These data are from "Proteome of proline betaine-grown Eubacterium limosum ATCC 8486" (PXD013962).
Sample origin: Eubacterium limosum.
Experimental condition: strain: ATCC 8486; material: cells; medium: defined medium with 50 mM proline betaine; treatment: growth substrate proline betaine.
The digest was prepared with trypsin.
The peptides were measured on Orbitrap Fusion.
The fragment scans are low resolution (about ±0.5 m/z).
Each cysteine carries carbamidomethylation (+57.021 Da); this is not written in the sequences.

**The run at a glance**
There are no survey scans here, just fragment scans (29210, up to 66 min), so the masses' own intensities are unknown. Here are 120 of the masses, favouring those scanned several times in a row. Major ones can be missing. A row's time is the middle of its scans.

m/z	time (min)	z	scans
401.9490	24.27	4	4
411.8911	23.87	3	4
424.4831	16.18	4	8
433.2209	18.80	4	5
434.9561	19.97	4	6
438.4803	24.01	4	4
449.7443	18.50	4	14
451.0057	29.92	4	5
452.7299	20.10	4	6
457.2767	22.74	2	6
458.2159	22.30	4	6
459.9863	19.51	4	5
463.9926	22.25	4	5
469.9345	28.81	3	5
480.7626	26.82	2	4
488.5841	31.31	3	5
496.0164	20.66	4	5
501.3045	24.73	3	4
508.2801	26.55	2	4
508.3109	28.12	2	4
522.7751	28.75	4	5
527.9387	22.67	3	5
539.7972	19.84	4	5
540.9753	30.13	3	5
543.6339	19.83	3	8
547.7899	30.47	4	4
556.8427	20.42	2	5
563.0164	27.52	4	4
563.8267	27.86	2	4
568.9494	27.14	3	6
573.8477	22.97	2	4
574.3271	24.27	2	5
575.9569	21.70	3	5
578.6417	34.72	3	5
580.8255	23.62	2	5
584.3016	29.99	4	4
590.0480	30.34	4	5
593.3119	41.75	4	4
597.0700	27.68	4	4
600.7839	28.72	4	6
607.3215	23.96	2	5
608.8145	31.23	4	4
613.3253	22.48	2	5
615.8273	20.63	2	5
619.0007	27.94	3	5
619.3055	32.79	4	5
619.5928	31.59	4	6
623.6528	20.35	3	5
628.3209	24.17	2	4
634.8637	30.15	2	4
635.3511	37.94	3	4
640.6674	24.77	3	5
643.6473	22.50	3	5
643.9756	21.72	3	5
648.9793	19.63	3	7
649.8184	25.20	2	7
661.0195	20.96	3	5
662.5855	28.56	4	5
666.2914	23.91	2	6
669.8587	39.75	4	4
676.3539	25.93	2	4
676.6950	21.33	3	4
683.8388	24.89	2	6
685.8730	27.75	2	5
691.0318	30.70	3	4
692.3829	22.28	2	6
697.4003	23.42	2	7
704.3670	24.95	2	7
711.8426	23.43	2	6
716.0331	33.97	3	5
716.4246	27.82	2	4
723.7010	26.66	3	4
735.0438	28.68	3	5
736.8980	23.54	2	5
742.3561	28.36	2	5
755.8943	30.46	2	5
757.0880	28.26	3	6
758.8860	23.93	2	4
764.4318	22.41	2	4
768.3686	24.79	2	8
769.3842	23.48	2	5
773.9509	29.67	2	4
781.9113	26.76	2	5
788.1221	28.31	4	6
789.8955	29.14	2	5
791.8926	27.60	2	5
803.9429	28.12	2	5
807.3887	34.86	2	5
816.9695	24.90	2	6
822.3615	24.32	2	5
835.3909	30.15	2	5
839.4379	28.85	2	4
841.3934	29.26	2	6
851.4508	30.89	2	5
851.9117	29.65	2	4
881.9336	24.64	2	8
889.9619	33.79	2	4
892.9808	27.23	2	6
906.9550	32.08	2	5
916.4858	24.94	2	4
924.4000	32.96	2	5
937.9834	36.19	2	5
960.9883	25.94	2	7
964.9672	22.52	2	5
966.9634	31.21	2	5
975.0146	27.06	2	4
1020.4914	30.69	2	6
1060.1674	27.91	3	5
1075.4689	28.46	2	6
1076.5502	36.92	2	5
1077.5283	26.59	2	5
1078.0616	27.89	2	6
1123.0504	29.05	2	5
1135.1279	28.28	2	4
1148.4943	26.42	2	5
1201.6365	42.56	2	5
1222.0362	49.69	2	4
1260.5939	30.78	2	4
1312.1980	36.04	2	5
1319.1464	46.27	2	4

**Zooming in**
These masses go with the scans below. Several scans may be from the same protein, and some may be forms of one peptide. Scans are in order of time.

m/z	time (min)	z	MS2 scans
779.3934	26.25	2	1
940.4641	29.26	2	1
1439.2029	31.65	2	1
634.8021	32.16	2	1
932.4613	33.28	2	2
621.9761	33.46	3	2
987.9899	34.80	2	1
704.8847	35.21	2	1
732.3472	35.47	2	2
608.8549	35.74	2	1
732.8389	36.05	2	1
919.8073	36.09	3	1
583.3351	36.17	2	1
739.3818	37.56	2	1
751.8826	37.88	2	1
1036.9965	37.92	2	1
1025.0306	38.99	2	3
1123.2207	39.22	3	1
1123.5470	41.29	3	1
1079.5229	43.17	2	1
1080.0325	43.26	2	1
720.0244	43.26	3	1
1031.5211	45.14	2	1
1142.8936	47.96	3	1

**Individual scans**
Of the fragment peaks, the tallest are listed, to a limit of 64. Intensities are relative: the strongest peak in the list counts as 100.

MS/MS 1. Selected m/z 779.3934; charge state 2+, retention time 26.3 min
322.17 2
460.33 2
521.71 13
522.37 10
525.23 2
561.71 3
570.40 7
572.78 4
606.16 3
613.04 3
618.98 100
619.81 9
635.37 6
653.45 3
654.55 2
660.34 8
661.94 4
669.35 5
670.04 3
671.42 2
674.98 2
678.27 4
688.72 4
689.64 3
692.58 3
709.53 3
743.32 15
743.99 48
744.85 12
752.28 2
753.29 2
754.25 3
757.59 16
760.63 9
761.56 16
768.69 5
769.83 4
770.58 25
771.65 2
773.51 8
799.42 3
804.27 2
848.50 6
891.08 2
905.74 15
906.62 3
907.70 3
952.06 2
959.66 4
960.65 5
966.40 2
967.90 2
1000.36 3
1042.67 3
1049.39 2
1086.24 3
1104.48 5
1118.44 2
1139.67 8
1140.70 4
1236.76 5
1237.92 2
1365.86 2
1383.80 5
Top candidate: YGTPPHGGLAFGLDR (confidence 0.99)
Annotation:
322.17 → b3
460.33 → y4
521.71 → y10++
570.40 → y11++
618.98 → y12++
635.37 → b6-H2O
653.45 → b6
660.34 → y6-H2O or y13-H2O++
770.58 → precursor-H2O++
773.51 → y7-H2O
848.50 → y8
905.74 → y9
906.62 → y9 13C
1042.67 → y10
1139.67 → y11
1140.70 → y11 13C
1236.76 → y12
1237.92 → y12 13C
1365.86 → b14-H2O
1383.80 → b14

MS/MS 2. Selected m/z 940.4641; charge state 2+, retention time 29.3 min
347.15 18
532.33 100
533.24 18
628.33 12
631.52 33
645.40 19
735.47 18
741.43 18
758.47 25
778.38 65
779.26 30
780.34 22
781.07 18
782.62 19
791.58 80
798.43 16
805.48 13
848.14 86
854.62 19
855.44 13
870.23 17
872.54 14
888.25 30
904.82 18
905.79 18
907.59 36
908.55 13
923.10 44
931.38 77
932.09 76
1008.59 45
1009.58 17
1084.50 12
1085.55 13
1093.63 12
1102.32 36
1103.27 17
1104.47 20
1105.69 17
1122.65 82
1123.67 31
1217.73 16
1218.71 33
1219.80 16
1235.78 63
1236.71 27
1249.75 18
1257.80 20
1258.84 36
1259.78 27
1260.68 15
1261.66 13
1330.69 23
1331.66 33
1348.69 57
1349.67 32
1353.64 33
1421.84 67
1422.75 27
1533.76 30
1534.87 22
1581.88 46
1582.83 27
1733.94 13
Top candidate: NALCGELNTEFVGQTVK (confidence 0.99)
Annotation:
347.15 → y3
532.33 → y5
533.24 → y5 13C
628.33 → b6-NH3
631.52 → y6
645.40 → b6
741.43 → b7-NH3
758.47 → b7
778.38 → y7
779.26 → y7 13C
782.62 → y14-H2O++
791.58 → y14++
848.14 → y15++
872.54 → b8
907.59 → y8
908.55 → y8 13C
931.38 → precursor-H2O++
1008.59 → y9
1009.58 → y9 13C
1084.50 → b10-H2O
1085.55 → b10-NH3
1122.65 → y10
1123.67 → y10 13C
1217.73 → y11-H2O
1218.71 → y11-NH3
1219.80 → y11-NH3 13C
1235.78 → y11
1236.71 → y11 13C
1249.75 → b11
1330.69 → b12-H2O
1331.66 → b12-NH3
1348.69 → b12
1349.67 → b12 13C
1421.84 → y13
1422.75 → y13 13C
1533.76 → b14
1534.87 → b14 13C
1581.88 → y14
1582.83 → y14 13C
1733.94 → b16

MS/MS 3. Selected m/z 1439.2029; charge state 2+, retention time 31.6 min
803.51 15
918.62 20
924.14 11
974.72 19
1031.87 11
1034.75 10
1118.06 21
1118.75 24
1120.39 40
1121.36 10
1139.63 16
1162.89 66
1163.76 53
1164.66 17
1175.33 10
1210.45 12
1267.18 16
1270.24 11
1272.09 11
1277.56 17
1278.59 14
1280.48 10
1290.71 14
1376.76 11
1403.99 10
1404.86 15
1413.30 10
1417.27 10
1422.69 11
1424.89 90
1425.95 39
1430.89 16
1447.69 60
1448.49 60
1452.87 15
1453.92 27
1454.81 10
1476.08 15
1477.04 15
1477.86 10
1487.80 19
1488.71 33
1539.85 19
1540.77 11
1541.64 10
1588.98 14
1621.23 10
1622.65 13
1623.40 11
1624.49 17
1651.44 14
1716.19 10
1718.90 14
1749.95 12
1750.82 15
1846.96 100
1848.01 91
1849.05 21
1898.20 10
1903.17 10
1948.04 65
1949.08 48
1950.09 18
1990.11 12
Top candidate: SLTILDTADTPPIYVEDDDKSNEAVR (confidence 0.90)
Annotation:
803.51 → y7
918.62 → y8
924.14 → y16++
974.72 → y17++
1118.06 → y20++
1277.56 → y11
1278.59 → y11 13C
1376.76 → y12
1539.85 → y13
1540.77 → y13 13C
1749.95 → y15
1750.82 → y15 13C
1846.96 → y16
1848.01 → y16 13C
1948.04 → y17
1949.08 → y17 13C

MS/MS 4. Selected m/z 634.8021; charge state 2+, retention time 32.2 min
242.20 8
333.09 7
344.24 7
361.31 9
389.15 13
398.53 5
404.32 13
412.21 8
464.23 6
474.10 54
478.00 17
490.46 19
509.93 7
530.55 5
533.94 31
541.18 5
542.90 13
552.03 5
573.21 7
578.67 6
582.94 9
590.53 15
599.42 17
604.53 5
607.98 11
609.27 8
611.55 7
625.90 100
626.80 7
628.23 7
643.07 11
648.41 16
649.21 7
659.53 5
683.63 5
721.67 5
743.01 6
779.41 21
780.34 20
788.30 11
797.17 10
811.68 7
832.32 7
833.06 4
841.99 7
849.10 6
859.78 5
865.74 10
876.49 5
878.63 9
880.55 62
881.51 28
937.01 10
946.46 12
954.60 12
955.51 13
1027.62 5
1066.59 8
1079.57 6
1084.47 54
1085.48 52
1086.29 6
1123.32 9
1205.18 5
Top candidate: ALGFTMEDAWK (confidence 0.99)
Annotation:
242.20 → b3
333.09 → y2
361.31 → a4
389.15 → b4
404.32 → y3
490.46 → b5
533.94 → y9-H2O++
542.90 → y9++
590.53 → y10-H2O++
599.42 → y10++
625.90 → precursor-H2O++
648.41 → y5
779.41 → y6
880.55 → y7
881.51 → y7 13C
1027.62 → y8
1066.59 → y9-H2O
1084.47 → y9

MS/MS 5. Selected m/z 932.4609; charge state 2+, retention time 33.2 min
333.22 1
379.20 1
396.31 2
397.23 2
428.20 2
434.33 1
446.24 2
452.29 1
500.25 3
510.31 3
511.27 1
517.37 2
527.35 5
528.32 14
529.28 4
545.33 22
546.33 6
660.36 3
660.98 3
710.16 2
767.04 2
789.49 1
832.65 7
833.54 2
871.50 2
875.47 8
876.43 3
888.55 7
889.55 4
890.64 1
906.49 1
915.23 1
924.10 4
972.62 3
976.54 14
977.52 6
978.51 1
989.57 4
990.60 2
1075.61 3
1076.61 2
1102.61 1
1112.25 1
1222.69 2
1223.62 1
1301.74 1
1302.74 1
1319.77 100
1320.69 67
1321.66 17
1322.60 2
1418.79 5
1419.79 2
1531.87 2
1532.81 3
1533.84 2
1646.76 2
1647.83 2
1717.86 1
Top candidate: SLMNVPFVTGNEELDAK (confidence 0.99)
Annotation:
333.22 → y3
517.37 → a5
527.35 → b5-H2O
528.32 → b5-NH3
529.28 → b5-NH3 13C
545.33 → b5
546.33 → b5 13C
660.36 → y12++
767.04 → y14++
789.49 → b7
832.65 → y15++
871.50 → b8-NH3
875.47 → y8
876.43 → y8 13C
888.55 → b8
889.55 → b8 13C
972.62 → b9-NH3
976.54 → y9
977.52 → y9 13C
989.57 → b9
990.60 → b9 13C
1075.61 → y10
1076.61 → y10 13C
1301.74 → y12-H2O
1319.77 → y12
1320.69 → y12 13C
1532.81 → y14
1533.84 → y14 13C
1717.86 → b16

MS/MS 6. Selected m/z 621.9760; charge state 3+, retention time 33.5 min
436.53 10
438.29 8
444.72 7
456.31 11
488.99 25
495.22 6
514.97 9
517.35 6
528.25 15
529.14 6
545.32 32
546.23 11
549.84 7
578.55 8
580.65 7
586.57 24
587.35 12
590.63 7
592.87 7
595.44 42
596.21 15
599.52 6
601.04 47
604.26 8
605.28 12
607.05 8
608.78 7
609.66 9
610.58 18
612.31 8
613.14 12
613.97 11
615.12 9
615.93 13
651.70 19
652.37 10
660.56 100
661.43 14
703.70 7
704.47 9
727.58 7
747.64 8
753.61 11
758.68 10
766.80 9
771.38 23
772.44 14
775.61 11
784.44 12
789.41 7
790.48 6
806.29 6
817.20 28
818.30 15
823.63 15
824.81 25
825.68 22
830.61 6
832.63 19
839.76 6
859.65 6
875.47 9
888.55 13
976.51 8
Same neutral mass as scan 5, in a different charge state and at about the same time. Shared peaks include that scan's b5, b7, b8, y8, y9, y12++ and y15++.
Top candidate: SLMNVPFVTGNEELDAK (confidence 0.99)
Annotation:
438.29 → y8++
488.99 → y9++
528.25 → b5-NH3
529.14 → b5-NH3 13C
545.32 → b5
546.23 → b5 13C
660.56 → y12++
704.47 → y6
766.80 → y14++ or b14++
771.38 → b7-H2O
772.44 → b7-H2O 13C
789.41 → b7
832.63 → y15++
859.65 → b16++
875.47 → y8
888.55 → b8
976.51 → y9

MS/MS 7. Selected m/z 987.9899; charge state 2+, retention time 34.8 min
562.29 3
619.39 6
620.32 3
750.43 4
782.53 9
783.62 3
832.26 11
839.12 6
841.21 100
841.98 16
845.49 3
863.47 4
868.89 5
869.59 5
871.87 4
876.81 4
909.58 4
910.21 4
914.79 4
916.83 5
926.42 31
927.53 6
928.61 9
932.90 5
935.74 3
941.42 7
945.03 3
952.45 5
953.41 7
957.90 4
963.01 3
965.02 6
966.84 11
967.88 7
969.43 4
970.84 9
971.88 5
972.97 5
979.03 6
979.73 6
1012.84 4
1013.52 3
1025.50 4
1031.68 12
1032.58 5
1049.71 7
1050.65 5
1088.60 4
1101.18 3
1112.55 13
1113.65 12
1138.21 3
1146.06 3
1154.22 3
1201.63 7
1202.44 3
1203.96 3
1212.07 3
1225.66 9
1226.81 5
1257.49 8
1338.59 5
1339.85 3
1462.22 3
Top candidate: FFPGTSILSVGSYGCNLR (confidence 0.99)
Annotation:
562.29 → y4
750.43 → b7
782.53 → y6
783.62 → y6 13C
832.26 → y16-H2O++
841.21 → y16++
845.49 → b8-H2O
863.47 → b8
869.59 → y7
926.42 → y8
927.53 → y8 13C
1025.50 → y9
1031.68 → b10-H2O
1032.58 → b10-H2O 13C
1049.71 → b10
1050.65 → b10 13C
1088.60 → b11-H2O
1112.55 → y10
1113.65 → y10 13C
1225.66 → y11
1226.81 → y11 13C

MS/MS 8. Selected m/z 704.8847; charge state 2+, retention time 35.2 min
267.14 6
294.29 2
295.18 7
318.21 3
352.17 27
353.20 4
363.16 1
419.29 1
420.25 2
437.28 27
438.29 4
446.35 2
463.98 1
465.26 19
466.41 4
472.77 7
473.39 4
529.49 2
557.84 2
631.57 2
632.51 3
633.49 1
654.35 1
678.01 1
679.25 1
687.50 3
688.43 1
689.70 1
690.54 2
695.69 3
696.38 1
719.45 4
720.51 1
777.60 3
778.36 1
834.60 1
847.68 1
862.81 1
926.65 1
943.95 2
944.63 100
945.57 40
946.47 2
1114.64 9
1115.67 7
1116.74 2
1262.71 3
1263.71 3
Top candidate: FFGLPQSPQLFK (confidence 0.99)
Annotation:
267.14 → a2
294.29 → y2
295.18 → b2
352.17 → b3
353.20 → b3 13C
437.28 → a4
465.26 → b4
466.41 → b4 13C
472.77 → y8++
632.51 → y5
633.49 → y5 13C
690.54 → b6
719.45 → y6
720.51 → y6 13C
777.60 → b7
944.63 → y8
945.57 → y8 13C
1114.64 → y10
1115.67 → b10
1116.74 → b10 13C
1262.71 → b11
1263.71 → b11 13C

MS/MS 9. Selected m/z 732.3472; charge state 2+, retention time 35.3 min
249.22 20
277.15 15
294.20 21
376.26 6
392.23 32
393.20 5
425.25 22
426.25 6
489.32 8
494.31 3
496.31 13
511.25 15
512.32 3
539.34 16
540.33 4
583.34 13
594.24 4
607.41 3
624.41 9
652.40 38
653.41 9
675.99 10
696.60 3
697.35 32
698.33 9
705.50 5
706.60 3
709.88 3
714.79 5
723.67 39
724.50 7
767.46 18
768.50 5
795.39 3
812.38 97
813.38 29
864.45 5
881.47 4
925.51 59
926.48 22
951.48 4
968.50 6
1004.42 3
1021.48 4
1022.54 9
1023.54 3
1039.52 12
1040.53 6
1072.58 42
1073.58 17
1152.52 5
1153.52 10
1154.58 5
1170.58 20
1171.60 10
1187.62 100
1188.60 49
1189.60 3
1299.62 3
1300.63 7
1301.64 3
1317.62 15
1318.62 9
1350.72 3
Top candidate: LYDFLDNSAMFK (confidence 0.99)
Annotation:
249.22 → a2
277.15 → b2
294.20 → y2
392.23 → b3
393.20 → b3 13C
425.25 → y3
426.25 → y3 13C
496.31 → y4
511.25 → a4
539.34 → b4
540.33 → b4 13C
583.34 → y5
594.24 → y10++
624.41 → a5
652.40 → b5
653.41 → b5 13C
675.99 → y11++
697.35 → y6
698.33 → y6 13C
723.67 → precursor-H2O++
767.46 → b6
768.50 → b6 13C
795.39 → y7-NH3
812.38 → y7
813.38 → y7 13C
864.45 → b7-NH3
881.47 → b7
925.51 → y8
926.48 → y8 13C
951.48 → b8-NH3
968.50 → b8
1021.48 → b9-H2O
1022.54 → b9-NH3
1023.54 → b9-NH3 13C
1039.52 → b9
1040.53 → b9 13C
1072.58 → y9
1073.58 → y9 13C
1152.52 → b10-H2O
1153.52 → b10-NH3
1154.58 → b10-NH3 13C
1170.58 → b10
1171.60 → b10 13C
1187.62 → y10
1188.60 → y10 13C
1299.62 → b11-H2O
1300.63 → b11-NH3
1301.64 → b11-NH3 13C
1317.62 → b11
1318.62 → b11 13C
1350.72 → y11

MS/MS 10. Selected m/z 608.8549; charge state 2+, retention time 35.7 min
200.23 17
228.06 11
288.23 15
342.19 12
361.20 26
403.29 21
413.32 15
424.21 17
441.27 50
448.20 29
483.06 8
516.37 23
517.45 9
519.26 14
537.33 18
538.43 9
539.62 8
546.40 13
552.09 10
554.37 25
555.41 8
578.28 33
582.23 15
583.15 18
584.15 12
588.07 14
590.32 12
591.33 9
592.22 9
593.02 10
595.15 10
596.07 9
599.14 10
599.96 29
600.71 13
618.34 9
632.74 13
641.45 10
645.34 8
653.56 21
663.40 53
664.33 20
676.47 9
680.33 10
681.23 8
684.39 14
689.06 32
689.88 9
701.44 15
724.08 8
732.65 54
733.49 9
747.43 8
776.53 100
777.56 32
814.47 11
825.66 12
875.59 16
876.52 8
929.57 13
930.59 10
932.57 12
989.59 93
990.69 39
Top candidate: NLGGVLFIDLR (confidence 0.99)
Annotation:
200.23 → a2
228.06 → b2
288.23 → y2
342.19 → b4
403.29 → y3
413.32 → a5
424.21 → b5-NH3
441.27 → b5
516.37 → y4
517.45 → y4 13C
537.33 → b6-NH3
552.09 → y10++
554.37 → b6
555.41 → b6 13C
599.96 → precursor-H2O++
645.34 → y5-H2O
663.40 → y5
664.33 → y5 13C
684.39 → b7-NH3
701.44 → b7
776.53 → y6
777.56 → y6 13C
814.47 → b8
875.59 → y7
876.52 → y7 13C
929.57 → b9
932.57 → y8
989.59 → y9
990.69 → y9 13C

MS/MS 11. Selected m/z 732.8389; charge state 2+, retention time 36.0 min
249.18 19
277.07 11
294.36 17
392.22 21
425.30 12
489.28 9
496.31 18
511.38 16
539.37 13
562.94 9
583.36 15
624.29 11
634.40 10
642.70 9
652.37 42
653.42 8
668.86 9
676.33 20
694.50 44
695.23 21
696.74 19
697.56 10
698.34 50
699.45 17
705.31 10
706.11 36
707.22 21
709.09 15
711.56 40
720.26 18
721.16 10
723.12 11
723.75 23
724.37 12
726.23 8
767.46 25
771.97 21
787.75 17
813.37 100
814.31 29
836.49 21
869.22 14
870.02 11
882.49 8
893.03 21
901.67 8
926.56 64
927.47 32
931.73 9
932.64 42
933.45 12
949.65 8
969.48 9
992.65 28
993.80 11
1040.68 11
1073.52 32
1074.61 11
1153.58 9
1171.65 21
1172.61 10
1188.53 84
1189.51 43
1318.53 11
Relative to scan 9, the neutral mass is about 0.98 Da heavier. Shared peaks include scan 9's b4, b5, b6, y2, y3, y4, y5 and y11++.
Top candidate: LYDFLDN(deam)SAMFK (confidence 0.99)
Annotation:
249.18 → a2
294.36 → y2
392.22 → b3
425.30 → y3
496.31 → y4
511.38 → a4
539.37 → b4
583.36 → y5
624.29 → a5
634.40 → b5-H2O
652.37 → b5
653.42 → b5 13C
676.33 → y11++
698.34 → y6
699.45 → y6 13C
723.75 → precursor-H2O++
767.46 → b6
813.37 → y7
814.31 → y7 13C
882.49 → b7
926.56 → y8
927.47 → y8 13C
969.48 → b8
1073.52 → y9
1074.61 → y9 13C
1153.58 → b10-H2O
1188.53 → y10
1189.51 → y10 13C
1318.53 → b11

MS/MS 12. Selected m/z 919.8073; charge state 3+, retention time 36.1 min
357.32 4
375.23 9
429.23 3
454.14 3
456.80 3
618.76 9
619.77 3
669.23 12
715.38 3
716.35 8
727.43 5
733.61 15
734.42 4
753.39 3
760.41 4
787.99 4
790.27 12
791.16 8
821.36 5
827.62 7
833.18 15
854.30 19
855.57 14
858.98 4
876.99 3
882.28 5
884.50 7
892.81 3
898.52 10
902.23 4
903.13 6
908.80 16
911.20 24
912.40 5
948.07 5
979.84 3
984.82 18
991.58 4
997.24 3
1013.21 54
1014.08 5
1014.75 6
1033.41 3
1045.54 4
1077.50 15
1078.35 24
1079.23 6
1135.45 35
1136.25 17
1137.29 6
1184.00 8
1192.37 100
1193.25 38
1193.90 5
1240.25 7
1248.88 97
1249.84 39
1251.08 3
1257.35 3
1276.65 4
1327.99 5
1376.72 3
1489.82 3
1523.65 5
Top candidate: NFLNDEGFLEIETPILGKPTPEGAR (confidence 0.99)
Annotation:
357.32 → b3-H2O
375.23 → b3
456.80 → y9++
618.76 → y12++
669.23 → y13++
715.38 → b6-H2O
716.35 → b6-NH3
727.43 → y7
733.61 → y14++
790.27 → y15++ or b7
833.18 → y23+++
854.30 → y16++
855.57 → y8
911.20 → y17++
984.82 → y18++
1013.21 → y19++
1077.50 → y20++
1135.45 → y21++
1192.37 → y22++
1248.88 → y23++

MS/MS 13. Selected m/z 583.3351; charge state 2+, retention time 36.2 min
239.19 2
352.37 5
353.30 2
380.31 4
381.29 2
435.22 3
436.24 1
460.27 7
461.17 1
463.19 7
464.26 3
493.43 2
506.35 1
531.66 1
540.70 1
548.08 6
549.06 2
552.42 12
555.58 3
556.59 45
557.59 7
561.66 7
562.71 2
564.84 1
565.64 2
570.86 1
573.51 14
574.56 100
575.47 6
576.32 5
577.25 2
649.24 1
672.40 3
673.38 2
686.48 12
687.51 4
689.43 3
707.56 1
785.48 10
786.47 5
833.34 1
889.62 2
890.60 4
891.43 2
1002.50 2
Top candidate: QFGFLLEALK (confidence 0.99)
Annotation:
460.27 → y4
461.17 → y4 13C
463.19 → b4-NH3
555.58 → y5-H2O
573.51 → y5
574.56 → precursor-H2O++
686.48 → y6
687.51 → y6 13C
689.43 → b6-NH3
889.62 → b8-NH3
890.60 → y8
891.43 → y8 13C

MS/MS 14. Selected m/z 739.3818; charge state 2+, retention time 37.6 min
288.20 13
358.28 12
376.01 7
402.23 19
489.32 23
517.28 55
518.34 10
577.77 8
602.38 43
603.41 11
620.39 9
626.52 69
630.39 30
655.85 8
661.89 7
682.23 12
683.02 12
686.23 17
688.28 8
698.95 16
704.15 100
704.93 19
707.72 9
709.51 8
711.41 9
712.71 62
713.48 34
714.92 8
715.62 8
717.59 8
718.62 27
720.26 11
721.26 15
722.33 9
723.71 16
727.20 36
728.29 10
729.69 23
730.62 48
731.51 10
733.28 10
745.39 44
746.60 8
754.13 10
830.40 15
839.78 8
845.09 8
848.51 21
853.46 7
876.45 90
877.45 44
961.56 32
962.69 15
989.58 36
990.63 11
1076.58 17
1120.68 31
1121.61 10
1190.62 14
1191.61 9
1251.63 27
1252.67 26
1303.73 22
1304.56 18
Top candidate: LIMMLMDIDNIR (confidence 0.99)
Annotation:
288.20 → y2
358.28 → b3
402.23 → y3
489.32 → b4
517.28 → y4
518.34 → y4 13C
602.38 → b5
603.41 → b5 13C
626.52 → y10++
630.39 → y5
730.62 → precursor-H2O++
733.28 → b6
745.39 → y6
830.40 → b7-H2O
848.51 → b7
876.45 → y7
877.45 → y7 13C
961.56 → b8
962.69 → b8 13C
989.58 → y8
990.63 → y8 13C
1076.58 → b9
1120.68 → y9
1121.61 → y9 13C
1190.62 → b10
1191.61 → b10 13C
1251.63 → y10
1252.67 → y10 13C
1303.73 → b11
1304.56 → b11 13C

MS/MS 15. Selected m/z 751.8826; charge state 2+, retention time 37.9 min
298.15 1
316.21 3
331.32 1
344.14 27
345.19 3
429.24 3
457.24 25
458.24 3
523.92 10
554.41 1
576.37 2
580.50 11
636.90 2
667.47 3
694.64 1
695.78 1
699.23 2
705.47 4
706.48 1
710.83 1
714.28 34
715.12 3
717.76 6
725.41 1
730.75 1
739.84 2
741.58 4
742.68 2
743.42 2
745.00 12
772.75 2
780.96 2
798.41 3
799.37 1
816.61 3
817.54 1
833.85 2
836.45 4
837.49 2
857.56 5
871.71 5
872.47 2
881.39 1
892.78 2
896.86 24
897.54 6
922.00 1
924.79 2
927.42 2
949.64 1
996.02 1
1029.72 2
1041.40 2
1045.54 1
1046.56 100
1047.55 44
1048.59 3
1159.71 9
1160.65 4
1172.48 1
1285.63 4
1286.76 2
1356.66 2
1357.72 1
Top candidate: DDILPIMENMIAK (confidence 0.99)
Annotation:
316.21 → a3
344.14 → b3
429.24 → a4
457.24 → b4
458.24 → b4 13C
523.92 → y9++
576.37 → y5
580.50 → y10++
667.47 → b6
705.47 → y6
706.48 → y6 13C
798.41 → b7
799.37 → b7 13C
836.45 → y7
837.49 → y7 13C
1046.56 → y9
1047.55 → y9 13C
1159.71 → y10
1160.65 → y10 13C
1285.63 → b11
1286.76 → b11 13C
1356.66 → b12
1357.72 → b12 13C

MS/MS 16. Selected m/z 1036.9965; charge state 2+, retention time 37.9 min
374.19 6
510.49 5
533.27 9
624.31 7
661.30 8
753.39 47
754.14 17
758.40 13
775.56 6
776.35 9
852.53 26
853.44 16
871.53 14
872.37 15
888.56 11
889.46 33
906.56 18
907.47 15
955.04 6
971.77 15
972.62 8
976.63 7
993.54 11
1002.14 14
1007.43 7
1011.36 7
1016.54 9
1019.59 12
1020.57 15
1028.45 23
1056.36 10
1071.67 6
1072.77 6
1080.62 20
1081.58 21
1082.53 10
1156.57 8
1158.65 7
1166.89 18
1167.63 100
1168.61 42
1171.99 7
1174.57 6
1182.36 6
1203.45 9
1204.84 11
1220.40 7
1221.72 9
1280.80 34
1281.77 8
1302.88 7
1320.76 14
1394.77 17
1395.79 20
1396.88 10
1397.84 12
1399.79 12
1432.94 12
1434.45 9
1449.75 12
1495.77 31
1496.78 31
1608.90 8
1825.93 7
Top candidate: FGMELTNISDIVENSEFK (confidence 0.99)
Annotation:
510.49 → y4
624.31 → y5
661.30 → b6-H2O
753.39 → y6
775.56 → b7-H2O
776.35 → b7-NH3
852.53 → y7
853.44 → y7 13C
888.56 → b8-H2O
889.46 → b8-NH3
906.56 → b8
976.63 → b9-NH3
993.54 → b9
1080.62 → y9
1167.63 → y10
1168.61 → y10 13C
1221.72 → b11
1280.80 → y11
1281.77 → y11 13C
1302.88 → b12-H2O
1320.76 → b12
1394.77 → y12
1449.75 → b13
1495.77 → y13
1496.78 → y13 13C
1608.90 → y14

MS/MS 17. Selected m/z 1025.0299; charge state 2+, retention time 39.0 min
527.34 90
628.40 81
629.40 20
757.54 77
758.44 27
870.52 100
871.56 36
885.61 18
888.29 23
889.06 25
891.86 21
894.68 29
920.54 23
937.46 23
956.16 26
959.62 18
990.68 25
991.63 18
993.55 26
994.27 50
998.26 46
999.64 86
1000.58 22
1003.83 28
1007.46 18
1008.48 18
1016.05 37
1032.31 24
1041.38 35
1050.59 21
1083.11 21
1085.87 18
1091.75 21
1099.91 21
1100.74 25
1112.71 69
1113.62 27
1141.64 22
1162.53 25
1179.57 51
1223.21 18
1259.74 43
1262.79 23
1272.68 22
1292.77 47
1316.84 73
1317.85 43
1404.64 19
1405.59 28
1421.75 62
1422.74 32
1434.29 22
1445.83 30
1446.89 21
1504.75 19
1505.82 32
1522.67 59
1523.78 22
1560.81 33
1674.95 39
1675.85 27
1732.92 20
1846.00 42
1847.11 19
Top candidate: NFLNDEGFLEIETPILGK (confidence 0.99)
Annotation:
527.34 → y5
628.40 → y6
629.40 → y6 13C
757.54 → y7
758.44 → y7 13C
870.52 → y8
871.56 → y8 13C
885.61 → y16-H2O++
894.68 → y16++
920.54 → b8-NH3
937.46 → b8
999.64 → y9
1000.58 → y9 13C
1016.05 → precursor-H2O++
1050.59 → b9
1112.71 → y10
1113.62 → y10 13C
1162.53 → b10-NH3
1179.57 → b10
1259.74 → y11
1292.77 → b11
1316.84 → y12
1317.85 → y12 13C
1404.64 → b12-NH3
1421.75 → b12
1422.74 → b12 13C
1445.83 → y13
1446.89 → y13 13C
1504.75 → b13-H2O
1522.67 → b13
1523.78 → b13 13C
1560.81 → y14
1674.95 → y15
1675.85 → y15 13C
1732.92 → b15
1846.00 → b16
1847.11 → b16 13C

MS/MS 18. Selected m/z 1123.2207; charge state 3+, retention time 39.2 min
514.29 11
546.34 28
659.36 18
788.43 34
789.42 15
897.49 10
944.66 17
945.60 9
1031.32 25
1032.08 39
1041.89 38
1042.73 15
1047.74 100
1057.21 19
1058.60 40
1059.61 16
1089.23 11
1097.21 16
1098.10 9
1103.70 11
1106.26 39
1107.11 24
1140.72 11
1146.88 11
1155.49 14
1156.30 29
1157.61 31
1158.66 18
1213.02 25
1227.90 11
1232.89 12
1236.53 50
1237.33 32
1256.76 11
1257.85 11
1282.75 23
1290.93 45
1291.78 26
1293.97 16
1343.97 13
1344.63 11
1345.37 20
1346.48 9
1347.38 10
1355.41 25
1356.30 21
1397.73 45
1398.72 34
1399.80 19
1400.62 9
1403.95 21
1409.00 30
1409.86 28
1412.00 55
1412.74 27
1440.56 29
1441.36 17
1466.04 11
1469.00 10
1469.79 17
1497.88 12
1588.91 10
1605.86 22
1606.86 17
Top candidate: DLPLLETDPSQVHADAYDMVVNGVELGGGSIR (confidence 0.90)
Annotation:
546.34 → y6
659.36 → y7
788.43 → y8
789.42 → y8 13C
897.49 → b8
944.66 → y10
945.60 → y10 13C
1058.60 → y11
1059.61 → y11 13C
1097.21 → b20-H2O++
1106.26 → b20++
1155.49 → b21++
1157.61 → y12
1158.66 → y12 13C
1213.02 → b22++
1236.53 → y24++
1256.76 → y13
1257.85 → y13 13C
1290.93 → b24++
1293.97 → y25++
1344.63 → y26++
1355.41 → b25++
1409.00 → y27++
1412.00 → b26++
1440.56 → b27++
1469.00 → b28++

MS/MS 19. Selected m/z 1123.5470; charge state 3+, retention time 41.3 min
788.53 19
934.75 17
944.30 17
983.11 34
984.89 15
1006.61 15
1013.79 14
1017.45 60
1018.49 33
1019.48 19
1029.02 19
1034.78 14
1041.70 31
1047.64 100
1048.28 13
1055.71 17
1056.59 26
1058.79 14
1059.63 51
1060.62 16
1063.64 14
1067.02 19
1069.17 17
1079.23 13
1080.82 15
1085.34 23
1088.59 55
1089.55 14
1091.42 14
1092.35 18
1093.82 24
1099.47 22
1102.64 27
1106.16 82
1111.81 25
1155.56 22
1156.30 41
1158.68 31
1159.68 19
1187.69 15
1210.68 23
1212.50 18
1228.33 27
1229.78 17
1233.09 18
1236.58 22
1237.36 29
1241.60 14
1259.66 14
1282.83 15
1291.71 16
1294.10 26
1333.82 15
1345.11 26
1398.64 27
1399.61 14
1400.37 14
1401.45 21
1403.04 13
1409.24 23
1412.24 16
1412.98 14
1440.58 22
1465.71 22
Relative to scan 18, the neutral mass is about 0.98 Da heavier. Shared peaks include scan 18's b20++, b21++, b26++, y8, y24++, y25++ and y27++.
Top candidate: DLPLLETDPSQVHADAYDMVVN(deam)GVELGGGSIR (confidence 0.85) or something else (confidence 0.15)
Annotation:
788.53 → y8
1047.64 → y30+++ or b19-H2O++
1056.59 → b19++
1059.63 → y11
1060.62 → y11 13C
1080.82 → y21++
1106.16 → b20++
1155.56 → b21++
1158.68 → y12
1159.68 → y12 13C
1236.58 → y24++
1241.60 → b23++
1294.10 → y25++
1409.24 → y27++
1412.24 → b26++
1465.71 → y28++

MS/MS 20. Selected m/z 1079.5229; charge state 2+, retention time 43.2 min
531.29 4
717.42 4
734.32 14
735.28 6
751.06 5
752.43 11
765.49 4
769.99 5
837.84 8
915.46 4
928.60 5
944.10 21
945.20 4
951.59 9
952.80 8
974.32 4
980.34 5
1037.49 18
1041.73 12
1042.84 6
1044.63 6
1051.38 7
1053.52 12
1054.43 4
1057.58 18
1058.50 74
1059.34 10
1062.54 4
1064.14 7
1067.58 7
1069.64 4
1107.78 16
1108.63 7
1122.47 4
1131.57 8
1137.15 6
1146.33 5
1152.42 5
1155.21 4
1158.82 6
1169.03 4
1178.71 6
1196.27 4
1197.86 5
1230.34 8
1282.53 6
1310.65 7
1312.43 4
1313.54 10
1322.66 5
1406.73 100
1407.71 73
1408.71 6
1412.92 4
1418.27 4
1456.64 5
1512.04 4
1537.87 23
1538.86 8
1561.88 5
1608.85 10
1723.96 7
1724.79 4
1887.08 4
Top candidate: ASIYNAMPMAGVDALIDFMK (confidence 0.90)
Annotation:
531.29 → b5-H2O
734.32 → b7-NH3
735.28 → b7-NH3 13C
769.99 → y14++
837.84 → y7
944.10 → y17++
951.59 → a9
1107.78 → b11
1178.71 → a12
1310.65 → y12
1723.96 → y16
1724.79 → y16 13C
1887.08 → y17

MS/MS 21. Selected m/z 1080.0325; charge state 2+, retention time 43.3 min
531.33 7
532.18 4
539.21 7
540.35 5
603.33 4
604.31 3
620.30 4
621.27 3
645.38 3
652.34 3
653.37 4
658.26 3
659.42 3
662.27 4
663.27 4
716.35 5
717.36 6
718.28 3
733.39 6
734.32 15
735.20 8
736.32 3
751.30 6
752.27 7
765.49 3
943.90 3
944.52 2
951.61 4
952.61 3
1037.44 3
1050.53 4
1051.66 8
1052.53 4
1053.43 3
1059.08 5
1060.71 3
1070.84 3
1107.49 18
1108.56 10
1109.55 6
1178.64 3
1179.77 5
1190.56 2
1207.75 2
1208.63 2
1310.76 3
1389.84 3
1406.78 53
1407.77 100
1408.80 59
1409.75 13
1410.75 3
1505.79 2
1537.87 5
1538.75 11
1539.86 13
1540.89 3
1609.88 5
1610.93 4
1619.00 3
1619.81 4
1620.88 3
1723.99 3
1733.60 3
Top candidate: ASIYN(deam)AMPMAGVDALINFMK via the M+1 peak (confidence 0.65) or ASIYNAMPMAGVDALIDFMK via the M+1 peak (confidence 0.20) or ASIYNAMPMAGVDALIN(deam)FMK via the M+1 peak (confidence 0.05)
Annotation under the best match:
539.21 → y4
603.33 → b6-H2O
652.34 → y5
734.32 → b7-H2O
752.27 → b7
765.49 → y6
951.61 → y8
1050.53 → y9
1051.66 → b10
1052.53 → b10 13C
1107.49 → y10
1178.64 → y11
1190.56 → b12-NH3
1207.75 → b12
1406.78 → y13
1537.87 → y14
1619.81 → b16
1620.88 → b16 13C

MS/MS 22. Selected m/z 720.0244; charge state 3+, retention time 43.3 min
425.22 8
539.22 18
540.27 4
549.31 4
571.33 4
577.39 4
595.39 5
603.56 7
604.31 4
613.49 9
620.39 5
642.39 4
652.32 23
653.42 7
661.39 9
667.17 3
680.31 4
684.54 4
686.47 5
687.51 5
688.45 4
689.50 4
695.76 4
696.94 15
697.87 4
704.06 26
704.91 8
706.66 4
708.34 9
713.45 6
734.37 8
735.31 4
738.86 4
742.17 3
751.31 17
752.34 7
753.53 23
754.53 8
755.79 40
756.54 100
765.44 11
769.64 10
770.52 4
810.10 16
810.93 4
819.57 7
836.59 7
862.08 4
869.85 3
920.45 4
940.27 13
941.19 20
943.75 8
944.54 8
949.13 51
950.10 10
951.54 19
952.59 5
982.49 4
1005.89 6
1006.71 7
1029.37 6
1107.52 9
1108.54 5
Top candidate: ASIYNAMPMAGVDALINFMK via the M+1 peak (confidence 0.99)
Annotation:
425.22 → y3
539.22 → y4
540.27 → y4 13C
549.31 → b5
620.39 → b6
652.32 → y5
653.42 → y5 13C
661.39 → b13++
696.94 → b14++
704.06 → y13++
751.31 → b7
752.34 → b7 13C
753.53 → b15++
765.44 → y6
769.64 → y14++
810.10 → b16++
836.59 → y7
862.08 → y16++
940.27 → b18++
943.75 → y17++
951.54 → y8
952.59 → y8 13C
1107.52 → y10 or b11

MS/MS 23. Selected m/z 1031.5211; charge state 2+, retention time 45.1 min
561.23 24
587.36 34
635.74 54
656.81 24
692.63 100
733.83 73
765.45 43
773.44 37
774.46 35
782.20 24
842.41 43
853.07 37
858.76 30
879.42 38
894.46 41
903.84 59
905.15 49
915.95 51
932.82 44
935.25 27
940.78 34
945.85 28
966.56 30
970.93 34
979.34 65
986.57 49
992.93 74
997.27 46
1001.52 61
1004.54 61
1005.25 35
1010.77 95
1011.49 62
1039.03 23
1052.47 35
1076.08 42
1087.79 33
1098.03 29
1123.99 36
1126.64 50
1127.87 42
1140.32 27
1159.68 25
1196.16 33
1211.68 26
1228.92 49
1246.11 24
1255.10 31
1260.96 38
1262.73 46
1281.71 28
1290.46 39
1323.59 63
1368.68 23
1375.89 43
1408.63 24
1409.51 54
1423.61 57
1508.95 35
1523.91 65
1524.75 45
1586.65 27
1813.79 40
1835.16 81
Top candidate: VQLVVNEEVSAEAFAEAEK (confidence 0.99)
Annotation:
765.45 → y7
894.46 → y8
1010.77 → b9
1052.47 → y10
1098.03 → b10
1368.68 → b13
1523.91 → y14
1524.75 → y14 13C
1835.16 → y17

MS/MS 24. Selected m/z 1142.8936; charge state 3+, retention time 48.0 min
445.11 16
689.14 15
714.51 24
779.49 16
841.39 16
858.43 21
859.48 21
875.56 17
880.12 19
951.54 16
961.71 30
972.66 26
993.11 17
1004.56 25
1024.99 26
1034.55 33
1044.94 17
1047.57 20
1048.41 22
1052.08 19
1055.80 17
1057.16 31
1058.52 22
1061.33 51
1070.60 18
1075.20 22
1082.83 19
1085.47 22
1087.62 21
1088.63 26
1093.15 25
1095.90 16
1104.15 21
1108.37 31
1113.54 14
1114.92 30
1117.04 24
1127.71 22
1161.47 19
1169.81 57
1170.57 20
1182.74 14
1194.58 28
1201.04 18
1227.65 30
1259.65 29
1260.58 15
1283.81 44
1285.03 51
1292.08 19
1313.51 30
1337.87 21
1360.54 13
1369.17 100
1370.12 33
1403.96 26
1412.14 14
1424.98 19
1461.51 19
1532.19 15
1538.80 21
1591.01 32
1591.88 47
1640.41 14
Top candidate: TQNHSCLMTDAPAEAQLDQLIDLGISIDEIL via the M+2 peak (confidence 0.35) or TQN(deam)HSCLMTDAPAEAQLDQLIDLGISIDEIL via the M+1 peak (confidence 0.35) or TQ(deam)NHSCLMTDAPAEAQLDQLIDLGISIDEIL via the M+1 peak (confidence 0.10) or something else (confidence 0.20)
Either deamidation, or the instrument picked a heavier isotope.
Annotation under the best match:
714.51 → b13++
841.39 → b7
859.48 → y8
972.66 → y9
1047.57 → b19-H2O++
1087.62 → y10
1104.15 → b20-H2O++
1169.81 → b21++
1182.74 → y11-H2O
1259.65 → b11
1260.58 → b11 13C
1283.81 → b23++
1313.51 → y12
1412.14 → b26++
1424.98 → y13-NH3
1538.80 → b14-H2O or y14-H2O
1591.01 → b29++

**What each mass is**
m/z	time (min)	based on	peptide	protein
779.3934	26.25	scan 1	YGTPPHGGLAFGLDR	aspS
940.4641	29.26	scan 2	NALCGELNTEFVGQTVK	aspS
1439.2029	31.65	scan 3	SLTILDTADTPPIYVEDDDKSNEAVR	aspS
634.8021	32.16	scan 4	ALGFTMEDAWK	aspS
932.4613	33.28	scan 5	SLMNVPFVTGNEELDAK	serC
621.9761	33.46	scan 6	SLMNVPFVTGNEELDAK	serC
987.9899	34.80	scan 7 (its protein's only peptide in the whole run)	FFPGTSILSVGSYGCNLR	AmmeMemoRadiSam system radical SAM enzyme (A0AAC9W4G3) (rests on one peptide)
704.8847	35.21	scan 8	FFGLPQSPQLFK	aspS
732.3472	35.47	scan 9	LYDFLDNSAMFK	serC
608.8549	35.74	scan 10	NLGGVLFIDLR	aspS
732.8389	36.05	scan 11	LYDFLDN(deam)SAMFK	serC
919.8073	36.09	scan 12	NFLNDEGFLEIETPILGKPTPEGAR	aspS
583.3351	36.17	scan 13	QFGFLLEALK	aspS
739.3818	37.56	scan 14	LIMMLMDIDNIR	aspS
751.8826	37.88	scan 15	DDILPIMENMIAK	aspS
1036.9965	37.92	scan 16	FGMELTNISDIVENSEFK	aspS
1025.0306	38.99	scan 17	NFLNDEGFLEIETPILGK	aspS
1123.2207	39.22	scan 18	DLPLLETDPSQVHADAYDMVVNGVELGGGSIR	aspS
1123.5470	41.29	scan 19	DLPLLETDPSQVHADAYDMVVN(deam)GVELGGGSIR	aspS
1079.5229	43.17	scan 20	ASIYNAMPMAGVDALIDFMK	serC (or a close relative)
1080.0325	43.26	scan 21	ASIYN(deam)AMPMAGVDALINFMK via the M+1 peak (uncertain)	serC, if the peptide is right
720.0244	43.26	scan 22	ASIYNAMPMAGVDALINFMK via the M+1 peak	serC
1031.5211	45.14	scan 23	VQLVVNEEVSAEAFAEAEK	aspS
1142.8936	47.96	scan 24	TQNHSCLMTDAPAEAQLDQLIDLGISIDEIL via the M+2 peak (uncertain)	aspS

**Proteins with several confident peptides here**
- Scans 1, 2, 3, 4, 8, 10, 12, 13, 14, 15, 16, 17, 18, 19, 23 and 24: 15 peptides of Aspartate--tRNA ligase (aspS, A0AAC9QTV8). These scans cover residues 7-23, 33-43, 49-67, 103-128, 157-181, 194-205, 249-261, 296-313, 462-493, 506-553 and 561-591 of its 591 residues.
- Scans 5, 6, 9, 11, 20 and 22: 4 peptides of Phosphoserine aminotransferase (serC, A0AAC9W1M2). These scans cover residues 276-287, 296-312 and 336-355 of its 362 residues. 1 of the peptides could also come from a close relative. Scan 21 may belong here too.